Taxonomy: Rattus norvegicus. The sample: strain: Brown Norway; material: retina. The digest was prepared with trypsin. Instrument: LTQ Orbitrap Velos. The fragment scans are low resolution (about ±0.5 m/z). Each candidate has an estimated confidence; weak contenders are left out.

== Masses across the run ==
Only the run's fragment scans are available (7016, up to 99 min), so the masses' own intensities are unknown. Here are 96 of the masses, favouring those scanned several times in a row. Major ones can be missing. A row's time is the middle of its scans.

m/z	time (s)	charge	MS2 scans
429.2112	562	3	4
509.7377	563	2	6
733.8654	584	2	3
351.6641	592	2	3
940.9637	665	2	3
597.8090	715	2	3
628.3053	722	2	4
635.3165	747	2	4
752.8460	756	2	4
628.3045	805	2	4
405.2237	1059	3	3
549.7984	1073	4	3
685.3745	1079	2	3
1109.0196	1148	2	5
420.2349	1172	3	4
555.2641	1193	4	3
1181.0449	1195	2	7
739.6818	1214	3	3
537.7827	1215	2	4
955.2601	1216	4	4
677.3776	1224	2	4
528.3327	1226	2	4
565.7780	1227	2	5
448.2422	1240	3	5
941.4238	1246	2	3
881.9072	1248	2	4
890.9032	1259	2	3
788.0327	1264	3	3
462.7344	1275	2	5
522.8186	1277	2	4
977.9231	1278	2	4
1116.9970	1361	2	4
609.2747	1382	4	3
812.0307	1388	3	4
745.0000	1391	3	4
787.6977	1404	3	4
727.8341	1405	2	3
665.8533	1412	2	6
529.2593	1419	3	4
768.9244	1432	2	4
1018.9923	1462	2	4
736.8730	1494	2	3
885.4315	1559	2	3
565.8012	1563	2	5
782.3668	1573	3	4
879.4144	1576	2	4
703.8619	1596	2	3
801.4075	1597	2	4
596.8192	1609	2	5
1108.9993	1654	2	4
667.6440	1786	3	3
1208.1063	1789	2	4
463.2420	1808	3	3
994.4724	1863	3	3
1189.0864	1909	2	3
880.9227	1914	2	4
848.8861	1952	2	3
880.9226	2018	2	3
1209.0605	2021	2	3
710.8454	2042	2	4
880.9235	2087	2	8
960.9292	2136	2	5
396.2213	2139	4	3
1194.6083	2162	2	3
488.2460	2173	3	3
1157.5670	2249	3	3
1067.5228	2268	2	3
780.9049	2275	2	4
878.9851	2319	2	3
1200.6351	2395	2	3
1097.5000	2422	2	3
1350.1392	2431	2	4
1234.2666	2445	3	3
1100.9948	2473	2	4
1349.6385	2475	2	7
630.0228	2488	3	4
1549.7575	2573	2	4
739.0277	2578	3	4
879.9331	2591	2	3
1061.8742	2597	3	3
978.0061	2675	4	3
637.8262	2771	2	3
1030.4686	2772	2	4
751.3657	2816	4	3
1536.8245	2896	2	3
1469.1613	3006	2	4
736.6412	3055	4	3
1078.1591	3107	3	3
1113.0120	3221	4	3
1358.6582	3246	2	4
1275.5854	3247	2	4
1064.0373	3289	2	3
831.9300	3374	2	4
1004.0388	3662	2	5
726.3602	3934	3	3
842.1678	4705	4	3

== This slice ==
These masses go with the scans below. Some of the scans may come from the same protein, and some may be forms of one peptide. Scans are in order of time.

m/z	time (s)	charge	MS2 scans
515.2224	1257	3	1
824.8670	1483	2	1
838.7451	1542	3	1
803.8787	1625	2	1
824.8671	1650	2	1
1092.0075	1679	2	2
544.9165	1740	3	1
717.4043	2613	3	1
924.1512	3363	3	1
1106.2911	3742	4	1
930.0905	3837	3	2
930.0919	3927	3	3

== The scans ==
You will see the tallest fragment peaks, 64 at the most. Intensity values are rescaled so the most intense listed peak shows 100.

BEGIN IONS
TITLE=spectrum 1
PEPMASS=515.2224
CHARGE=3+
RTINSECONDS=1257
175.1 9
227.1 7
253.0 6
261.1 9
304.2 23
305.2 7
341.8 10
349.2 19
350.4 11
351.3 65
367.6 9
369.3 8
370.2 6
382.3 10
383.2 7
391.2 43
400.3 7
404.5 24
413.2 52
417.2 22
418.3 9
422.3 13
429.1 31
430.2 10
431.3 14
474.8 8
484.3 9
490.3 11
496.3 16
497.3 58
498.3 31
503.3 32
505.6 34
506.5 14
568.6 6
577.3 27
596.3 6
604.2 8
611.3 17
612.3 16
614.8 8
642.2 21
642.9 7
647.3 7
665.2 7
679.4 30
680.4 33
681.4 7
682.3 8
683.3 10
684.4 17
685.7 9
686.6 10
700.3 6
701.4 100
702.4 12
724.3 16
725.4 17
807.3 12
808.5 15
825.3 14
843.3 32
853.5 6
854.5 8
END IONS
Identified fragments: 175.1 is y1 | 304.2 is y2 | 391.2 is y3 | 490.3 is y4 | 604.2 is y5 | 701.4 is y6 | 351.3 is y6 2+ | 431.3 is y7 2+ | 474.8 is y8 2+ | 642.2 is y11 2+ | 261.1 is b2 | 596.3 is b5 | 683.3 is b6 | 843.3 is b7 | 577.3 is b10 2+ | 665.2 is b6-H2O | 413.2 is b7-H2O 2+ | 422.3 is b7 2+ or y7-H2O 2+ | 702.4 is y6 isotope
Rank 1: MEFTSSC(cam)PNVSER
ID confidence: confident

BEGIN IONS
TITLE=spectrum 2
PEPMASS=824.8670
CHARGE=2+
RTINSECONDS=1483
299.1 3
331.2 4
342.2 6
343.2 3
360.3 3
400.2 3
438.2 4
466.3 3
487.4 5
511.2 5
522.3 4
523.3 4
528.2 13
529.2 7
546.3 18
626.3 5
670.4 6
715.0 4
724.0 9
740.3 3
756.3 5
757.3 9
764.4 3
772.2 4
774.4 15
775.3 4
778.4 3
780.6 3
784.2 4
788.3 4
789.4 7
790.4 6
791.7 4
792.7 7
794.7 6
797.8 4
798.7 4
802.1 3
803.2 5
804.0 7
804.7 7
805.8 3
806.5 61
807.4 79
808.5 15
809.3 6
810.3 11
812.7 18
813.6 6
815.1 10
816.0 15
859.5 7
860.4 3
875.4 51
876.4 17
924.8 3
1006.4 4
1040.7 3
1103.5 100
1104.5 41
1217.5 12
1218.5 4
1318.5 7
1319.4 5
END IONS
Identified fragments: 487.4 is y4 | 778.4 is y7 | 875.4 is y8 | 438.2 is y8 2+ | 1006.4 is y9 | 1103.5 is y10 | 1217.5 is y11 | 1318.5 is y12 | 724.0 is y13 2+ | 331.2 is b3 | 546.3 is b5 | 774.4 is b7 | 528.2 is b5-H2O | 626.3 is b6-NH3 | 756.3 is b7-H2O | 757.3 is b7-NH3 | 816.0 is p-H2O 2+ | 775.3 is b7 isotope | 876.4 is y8 isotope | 1104.5 is y10 isotope | 1218.5 is y11 isotope | 1319.4 is y12 isotope
Rank 1: MAQTNPMPGSM(ox)GPWK
ID confidence: confident

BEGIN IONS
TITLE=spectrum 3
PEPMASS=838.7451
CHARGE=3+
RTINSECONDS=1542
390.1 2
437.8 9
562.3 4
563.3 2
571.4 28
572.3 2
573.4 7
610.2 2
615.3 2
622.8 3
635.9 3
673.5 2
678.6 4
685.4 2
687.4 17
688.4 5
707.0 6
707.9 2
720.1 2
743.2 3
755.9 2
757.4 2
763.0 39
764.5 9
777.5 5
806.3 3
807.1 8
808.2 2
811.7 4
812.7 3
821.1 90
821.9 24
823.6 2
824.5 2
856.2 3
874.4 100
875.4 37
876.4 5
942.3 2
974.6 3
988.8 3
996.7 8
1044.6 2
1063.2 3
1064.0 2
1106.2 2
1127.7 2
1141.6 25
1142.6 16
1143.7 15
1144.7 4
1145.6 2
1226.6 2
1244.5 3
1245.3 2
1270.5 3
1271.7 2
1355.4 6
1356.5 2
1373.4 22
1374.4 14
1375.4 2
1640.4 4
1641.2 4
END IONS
Identified fragments: 390.1 is y3 | 562.3 is y5 | 777.5 is y8 | 874.4 is y9 | 437.8 is y9 2+ | 1044.6 is y11 | 1141.6 is y12 | 571.4 is y12 2+ | 1270.5 is y13 | 635.9 is y13 2+ | 685.4 is y14 2+ | 763.0 is y22 3+ | 573.4 is b10 2+ | 1244.5 is b11 | 622.8 is b11 2+ | 1373.4 is b12 | 687.4 is b12 2+ | 764.5 is b14 2+ | 821.1 is b15 2+ | 1063.2 is b21 2+ | 875.4 is y9 isotope | 1142.6 is y12 isotope | 1271.7 is y13 isotope | 1374.4 is b12 isotope
Rank 1: EVPGADRYQEVEPGIPGSAATSQR
ID confidence: confident

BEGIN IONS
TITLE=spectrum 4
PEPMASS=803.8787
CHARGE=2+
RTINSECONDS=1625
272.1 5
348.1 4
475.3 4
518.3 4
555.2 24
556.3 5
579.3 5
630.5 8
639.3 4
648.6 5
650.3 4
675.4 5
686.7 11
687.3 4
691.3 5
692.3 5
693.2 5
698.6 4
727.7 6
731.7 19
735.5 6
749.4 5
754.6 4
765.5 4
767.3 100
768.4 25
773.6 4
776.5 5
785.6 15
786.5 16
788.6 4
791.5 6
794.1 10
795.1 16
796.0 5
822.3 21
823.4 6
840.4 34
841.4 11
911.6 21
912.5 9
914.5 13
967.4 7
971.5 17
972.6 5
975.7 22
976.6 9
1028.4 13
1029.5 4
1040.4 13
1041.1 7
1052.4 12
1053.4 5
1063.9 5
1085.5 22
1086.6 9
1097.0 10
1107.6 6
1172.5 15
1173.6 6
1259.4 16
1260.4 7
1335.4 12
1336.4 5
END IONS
Identified fragments: 272.1 is y2 | 555.2 is y5 | 767.3 is y7 | 914.5 is y8 | 971.5 is y9 | 1028.4 is y10 | 1085.5 is y11 | 1172.5 is y12 | 1259.4 is y13 | 686.7 is y14 2+ | 348.1 is b3 | 579.3 is b6 | 693.2 is b8 | 840.4 is b9 | 1052.4 is b11 | 749.4 is y7-H2O | 675.4 is b8-H2O | 822.3 is b9-H2O | 795.1 is p-H2O 2+ | 556.3 is y5 isotope | 841.4 is b9 isotope | 972.6 is y9 isotope | 1029.5 is y10 isotope | 1053.4 is b11 isotope | 1086.6 is y11 isotope | 1173.6 is y12 isotope | 1260.4 is y13 isotope
Rank 1: AYLSSGGGFPDGPEPR
ID confidence: confident

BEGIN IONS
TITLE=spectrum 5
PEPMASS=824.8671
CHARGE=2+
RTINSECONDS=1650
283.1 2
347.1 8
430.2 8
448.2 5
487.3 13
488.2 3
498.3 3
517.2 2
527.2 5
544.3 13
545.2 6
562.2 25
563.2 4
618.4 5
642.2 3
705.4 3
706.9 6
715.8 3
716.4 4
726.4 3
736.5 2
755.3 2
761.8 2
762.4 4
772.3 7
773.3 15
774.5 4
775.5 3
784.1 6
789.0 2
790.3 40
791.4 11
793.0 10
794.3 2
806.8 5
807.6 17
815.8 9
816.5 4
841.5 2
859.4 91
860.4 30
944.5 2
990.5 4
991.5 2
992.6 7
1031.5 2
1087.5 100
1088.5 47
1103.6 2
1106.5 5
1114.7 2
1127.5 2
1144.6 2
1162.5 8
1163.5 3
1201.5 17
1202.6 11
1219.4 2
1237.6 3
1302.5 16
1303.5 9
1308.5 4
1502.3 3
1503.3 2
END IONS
Identified fragments: 487.3 is y4 | 618.4 is y5 | 705.4 is y6 | 762.4 is y7 | 859.4 is y8 | 990.5 is y9 | 1087.5 is y10 | 1201.5 is y11 | 1302.5 is y12 | 715.8 is y13 2+ | 347.1 is b3 | 448.2 is b4 | 562.2 is b5 | 790.3 is b7 | 944.5 is b9 | 1031.5 is b10 | 1162.5 is b11 | 1219.4 is b12 | 841.5 is y8-H2O | 544.3 is b5-H2O | 642.2 is b6-NH3 | 772.3 is b7-H2O | 773.3 is b7-NH3 | 1144.6 is b11-H2O | 815.8 is p-H2O 2+ | 488.2 is y4 isotope | 563.2 is b5 isotope | 774.5 is b7-NH3 isotope | 791.4 is b7 isotope | 860.4 is y8 isotope | 991.5 is y9 isotope | 1088.5 is y10 isotope | 1163.5 is b11 isotope | 1202.6 is y11 isotope | 1303.5 is y12 isotope
Rank 1: M(ox)AQTNPMPGSMGPWK
ID confidence: confident

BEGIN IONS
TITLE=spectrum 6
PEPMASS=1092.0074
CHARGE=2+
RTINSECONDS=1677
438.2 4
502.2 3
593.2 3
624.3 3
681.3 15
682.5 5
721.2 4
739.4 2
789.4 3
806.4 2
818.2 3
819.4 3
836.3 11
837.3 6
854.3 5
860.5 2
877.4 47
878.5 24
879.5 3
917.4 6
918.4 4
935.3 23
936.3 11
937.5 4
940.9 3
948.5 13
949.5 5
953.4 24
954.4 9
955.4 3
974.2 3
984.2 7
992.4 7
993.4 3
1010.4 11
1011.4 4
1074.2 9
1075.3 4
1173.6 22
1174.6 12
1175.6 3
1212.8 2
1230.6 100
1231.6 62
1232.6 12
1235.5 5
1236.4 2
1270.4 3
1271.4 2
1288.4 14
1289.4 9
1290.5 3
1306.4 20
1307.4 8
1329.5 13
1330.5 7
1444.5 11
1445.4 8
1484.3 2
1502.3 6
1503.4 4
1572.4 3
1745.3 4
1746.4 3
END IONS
Identified fragments: 438.2 is y3 | 624.3 is y5 | 681.3 is y6 | 877.4 is y8 | 948.5 is y9 | 1173.6 is y11 | 1230.6 is y12 | 1329.5 is y13 | 1444.5 is y14 | 984.2 is y18 2+ | 739.4 is b6 | 854.3 is b7 | 953.4 is b8 | 1010.4 is b9 | 1235.5 is b11 | 1306.4 is b12 | 593.2 is b5-H2O | 721.2 is b6-H2O | 836.3 is b7-H2O | 935.3 is b8-H2O | 992.4 is b9-H2O | 1288.4 is b12-H2O | 682.5 is y6 isotope | 878.5 is y8 isotope | 949.5 is y9 isotope | 954.4 is b8 isotope | 1011.4 is b9 isotope | 1174.6 is y11 isotope | 1231.6 is y12 isotope | 1236.4 is b11 isotope | 1289.4 is b12-H2O isotope | 1307.4 is b12 isotope | 1330.5 is y13 isotope | 1445.4 is y14 isotope
Rank 1: ESSC(cam)FQDVGPQAPVGSVYQK
ID confidence: confident

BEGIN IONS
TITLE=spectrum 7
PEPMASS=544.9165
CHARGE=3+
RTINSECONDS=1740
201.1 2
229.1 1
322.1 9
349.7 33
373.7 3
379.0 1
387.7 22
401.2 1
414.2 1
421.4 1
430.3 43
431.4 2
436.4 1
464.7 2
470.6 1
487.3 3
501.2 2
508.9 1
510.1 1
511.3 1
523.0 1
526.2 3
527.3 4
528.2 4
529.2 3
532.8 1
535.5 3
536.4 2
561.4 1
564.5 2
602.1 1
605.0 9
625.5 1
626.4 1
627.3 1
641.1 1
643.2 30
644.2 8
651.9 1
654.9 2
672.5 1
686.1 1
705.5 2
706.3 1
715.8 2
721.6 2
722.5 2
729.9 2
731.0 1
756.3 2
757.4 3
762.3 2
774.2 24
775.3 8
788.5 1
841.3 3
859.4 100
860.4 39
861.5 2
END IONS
Compared with scan 2, the neutral mass is about 15.99 Da lighter. The peaks in common include that scan's b7 and y4. Shifted by that mass: scan 2's y8 to 859.4.
Identified fragments: 487.3 is y4 | 705.5 is y6 | 859.4 is y8 | 643.2 is b6 | 322.1 is b6 2+ | 774.2 is b7 | 387.7 is b7 2+ | 464.7 is b9 2+ | 841.3 is y8-H2O | 430.3 is y3 or y8 2+ | 644.2 is b6 isotope | 706.3 is y6 isotope | 775.3 is b7 isotope | 860.4 is y8 isotope
Rank 1: MAQTNPMPGSMGPWK
ID confidence: confident

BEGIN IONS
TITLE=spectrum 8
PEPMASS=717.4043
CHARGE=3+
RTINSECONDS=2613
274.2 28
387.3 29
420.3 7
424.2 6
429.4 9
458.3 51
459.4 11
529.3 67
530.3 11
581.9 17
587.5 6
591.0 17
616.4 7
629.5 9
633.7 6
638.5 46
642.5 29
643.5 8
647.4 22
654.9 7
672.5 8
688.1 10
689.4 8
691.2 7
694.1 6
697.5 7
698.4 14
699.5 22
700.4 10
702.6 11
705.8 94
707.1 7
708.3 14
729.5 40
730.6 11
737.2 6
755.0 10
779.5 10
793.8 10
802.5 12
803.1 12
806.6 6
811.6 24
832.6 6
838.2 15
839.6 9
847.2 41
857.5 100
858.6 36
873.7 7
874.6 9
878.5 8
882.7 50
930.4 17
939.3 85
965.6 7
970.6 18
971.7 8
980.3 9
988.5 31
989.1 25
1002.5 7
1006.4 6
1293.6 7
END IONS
Identified fragments: 274.2 is y2 | 387.3 is y3 | 458.3 is y4 | 529.3 is y5 | 642.5 is y6 | 729.5 is y7 | 857.5 is y8 | 429.4 is y8 2+ | 970.6 is y9 | 420.3 is b3 | 616.4 is b5 | 878.5 is b7 | 965.6 is b8 | 591.0 is b10 2+ | 1293.6 is b11 | 647.4 is b11 2+ | 755.0 is b13 2+ | 811.6 is b14 2+ | 847.2 is b15 2+ | 882.7 is b16 2+ | 939.3 is b17 2+ | 988.5 is b18 2+ | 839.6 is y8-H2O | 1002.5 is y18-H2O 2+ | 697.5 is b6-H2O | 698.4 is b6-NH3 | 581.9 is b10-H2O 2+ | 638.5 is b11-H2O 2+ | 702.6 is b12-H2O 2+ | 802.5 is b14-H2O 2+ | 459.4 is y4 isotope | 530.3 is y5 isotope | 643.5 is y6 isotope | 730.6 is y7 isotope | 858.6 is y8 isotope | 971.7 is y9 isotope
Rank 1: QYKPVVYSNTIQSLAAIVR
ID confidence: confident

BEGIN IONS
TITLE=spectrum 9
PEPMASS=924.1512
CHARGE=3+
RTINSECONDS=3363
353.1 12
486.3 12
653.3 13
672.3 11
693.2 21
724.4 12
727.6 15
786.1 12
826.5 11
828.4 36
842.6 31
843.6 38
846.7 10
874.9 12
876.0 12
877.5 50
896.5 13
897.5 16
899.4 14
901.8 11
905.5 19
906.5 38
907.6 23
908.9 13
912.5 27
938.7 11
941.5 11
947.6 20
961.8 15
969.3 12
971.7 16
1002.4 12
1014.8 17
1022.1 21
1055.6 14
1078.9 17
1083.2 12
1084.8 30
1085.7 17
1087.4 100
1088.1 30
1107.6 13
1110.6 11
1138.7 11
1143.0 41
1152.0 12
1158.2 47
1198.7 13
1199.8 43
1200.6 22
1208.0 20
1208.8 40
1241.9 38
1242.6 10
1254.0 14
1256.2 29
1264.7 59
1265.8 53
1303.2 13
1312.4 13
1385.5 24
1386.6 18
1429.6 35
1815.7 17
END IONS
Identified fragments: 672.3 is y6 | 786.1 is y16 2+ | 842.6 is y17 2+ | 899.4 is y18 2+ | 947.6 is y19 2+ | 1138.7 is y23 2+ | 877.5 is b9 | 1087.4 is b11 | 1429.6 is b15 | 897.5 is b19 2+ | 941.5 is b20 2+ | 1014.8 is b21 2+ | 1107.6 is b23 2+ | 1158.2 is y24-H2O 2+
Rank 1: QVPLGPDGLPLLDGGPPLGSFADGPLDR
ID confidence: fairly confident

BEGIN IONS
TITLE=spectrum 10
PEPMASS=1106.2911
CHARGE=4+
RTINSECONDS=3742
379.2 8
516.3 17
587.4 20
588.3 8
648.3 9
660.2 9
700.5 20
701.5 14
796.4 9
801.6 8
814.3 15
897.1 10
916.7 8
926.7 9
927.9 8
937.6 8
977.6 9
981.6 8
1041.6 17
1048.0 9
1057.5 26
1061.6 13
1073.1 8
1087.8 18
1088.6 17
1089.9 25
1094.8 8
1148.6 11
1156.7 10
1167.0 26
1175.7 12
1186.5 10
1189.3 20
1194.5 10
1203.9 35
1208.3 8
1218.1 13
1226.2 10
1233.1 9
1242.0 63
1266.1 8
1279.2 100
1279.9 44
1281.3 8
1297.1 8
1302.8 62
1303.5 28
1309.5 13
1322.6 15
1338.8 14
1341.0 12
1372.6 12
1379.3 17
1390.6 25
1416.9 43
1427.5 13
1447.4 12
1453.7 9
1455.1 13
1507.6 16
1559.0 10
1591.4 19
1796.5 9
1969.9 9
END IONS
Identified fragments: 516.3 is y4 | 587.4 is y5 | 700.5 is y6 | 926.7 is y8 | 1041.6 is y9 | 1279.9 is y23 2+ | 916.7 is b23 3+ | 1203.9 is b31 3+ | 1279.2 is b33 3+ | 1302.8 is b34 3+ | 1341.0 is b35 3+ | 796.4 is y7-NH3 | 588.3 is y5 isotope
Rank 1: NRSPNKEIYC(cam)HMTC(cam)ATDTNNIQVVFDAVTDIIIANNLR selected as M+1
ID confidence: leaning
Could also be: N(deam)RSPNKEIYC(cam)HMTC(cam)ATDTNNIQVVFDAVTDIIIANNLR (doubtful); NRSPN(deam)KEIYC(cam)HMTC(cam)ATDTNNIQVVFDAVTDIIIANNLR (doubtful)
The extra dalton could be deamidation or an isotope peak.

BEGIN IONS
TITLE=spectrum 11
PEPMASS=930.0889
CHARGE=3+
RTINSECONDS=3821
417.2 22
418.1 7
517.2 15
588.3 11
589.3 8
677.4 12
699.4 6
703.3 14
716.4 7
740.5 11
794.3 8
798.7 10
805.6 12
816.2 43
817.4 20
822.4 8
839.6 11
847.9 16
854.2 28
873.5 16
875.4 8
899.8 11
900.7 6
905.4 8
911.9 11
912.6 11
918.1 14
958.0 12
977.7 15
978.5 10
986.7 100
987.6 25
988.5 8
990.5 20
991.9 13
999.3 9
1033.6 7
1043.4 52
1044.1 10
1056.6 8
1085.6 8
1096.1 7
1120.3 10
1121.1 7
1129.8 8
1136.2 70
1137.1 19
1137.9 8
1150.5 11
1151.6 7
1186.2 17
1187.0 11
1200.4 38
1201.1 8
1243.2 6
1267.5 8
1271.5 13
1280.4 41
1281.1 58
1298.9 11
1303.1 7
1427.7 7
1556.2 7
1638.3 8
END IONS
Identified fragments: 417.2 is y3 | 677.4 is y5 | 805.6 is y6 | 986.7 is y16 2+ | 1043.4 is y17 2+ | 1136.2 is y18 2+ | 1200.4 is y20 2+ | 1280.4 is y21 2+ | 854.2 is y21 3+ | 517.2 is b5 | 703.3 is b6 | 816.2 is b7 | 873.5 is b8 | 899.8 is b15 2+ | 1056.6 is b18 2+ | 1243.2 is b21 2+ | 418.1 is y3 isotope | 817.4 is b7 isotope
Rank 1: VEC(cam)GAWIGYEHTSFC(cam)GQ(deam)QFILER
ID confidence: tentative
Could also be: VEC(cam)GAWIGYEHTSFC(cam)GQQFILER selected as M+1 (doubtful); VEC(cam)GAWIGYEHTSFC(cam)GQQ(deam)FILER (doubtful)

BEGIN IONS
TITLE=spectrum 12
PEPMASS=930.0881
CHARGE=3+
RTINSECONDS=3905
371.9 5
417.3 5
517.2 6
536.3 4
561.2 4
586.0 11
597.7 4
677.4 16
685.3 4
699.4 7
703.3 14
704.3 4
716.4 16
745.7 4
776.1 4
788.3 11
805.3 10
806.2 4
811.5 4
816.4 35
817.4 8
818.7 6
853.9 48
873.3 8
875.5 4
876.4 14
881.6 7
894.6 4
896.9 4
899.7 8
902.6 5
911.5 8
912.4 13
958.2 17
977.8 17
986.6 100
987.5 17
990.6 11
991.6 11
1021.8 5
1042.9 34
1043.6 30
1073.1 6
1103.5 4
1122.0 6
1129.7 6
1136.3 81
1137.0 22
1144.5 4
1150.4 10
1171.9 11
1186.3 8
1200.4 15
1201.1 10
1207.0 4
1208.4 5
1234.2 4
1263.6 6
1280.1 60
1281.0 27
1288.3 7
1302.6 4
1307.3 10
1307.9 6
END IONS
Identified fragments: 417.3 is y3 | 677.4 is y5 | 805.3 is y6 | 990.6 is y8 | 1150.4 is y9 | 876.4 is y14 2+ | 958.2 is y15 2+ | 986.6 is y16 2+ | 1042.9 is y17 2+ | 1136.3 is y18 2+ | 1171.9 is y19 2+ | 1200.4 is y20 2+ | 1280.1 is y21 2+ | 853.9 is y21 3+ | 517.2 is b5 | 703.3 is b6 | 816.4 is b7 | 873.3 is b8 | 1302.6 is b11 | 1129.7 is b19 2+ | 1186.3 is b20 2+ | 1307.3 is b22 2+ | 685.3 is b6-H2O | 788.3 is a7 or y6-NH3 | 704.3 is b6 isotope | 806.2 is y6 isotope | 817.4 is b7 isotope
Rank 1: VEC(cam)GAWIGYEHTSFC(cam)GQQFILER selected as M+1
ID confidence: leaning

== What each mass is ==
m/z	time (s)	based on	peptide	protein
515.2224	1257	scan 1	MEFTSSC(cam)PNVSER	Cryba1
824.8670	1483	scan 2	MAQTNPMPGSM(ox)GPWK	Cryba1
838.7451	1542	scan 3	EVPGADRYQEVEPGIPGSAATSQR	Arvcf
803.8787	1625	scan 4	AYLSSGGGFPDGPEPR	Arvcf
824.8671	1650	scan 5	M(ox)AQTNPMPGSMGPWK	Cryba1
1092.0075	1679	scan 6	ESSC(cam)FQDVGPQAPVGSVYQK	Dbnl
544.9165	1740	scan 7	MAQTNPMPGSMGPWK	Cryba1
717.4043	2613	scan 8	QYKPVVYSNTIQSLAAIVR	Gnao1
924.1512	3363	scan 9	QVPLGPDGLPLLDGGPPLGSFADGPLDR	Arvcf
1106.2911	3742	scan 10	NRSPNKEIYC(cam)HMTC(cam)ATDTNNIQVVFDAVTDIIIANNLR selected as M+1 (uncertain)	Gnao1, if the peptide is right
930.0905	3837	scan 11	VEC(cam)GAWIGYEHTSFC(cam)GQ(deam)QFILER (only a guess)	Cryba1, if the peptide is right
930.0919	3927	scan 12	VEC(cam)GAWIGYEHTSFC(cam)GQQFILER selected as M+1 (uncertain)	Cryba1, if the peptide is right

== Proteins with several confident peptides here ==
- Scans 1, 2, 5 and 7: 2 peptides of Beta-crystallin A3 (Cryba1, P14881). These scans cover residues 18-32 and 46-58 of its 215 residues. Scans 11 and 12 may belong here too.
- Scans 3, 4 and 9: 3 peptides of Splicing regulator ARVCF (Arvcf, B4F7F3). These scans cover residues 139-166, 182-197 and 586-609 of its 973 residues.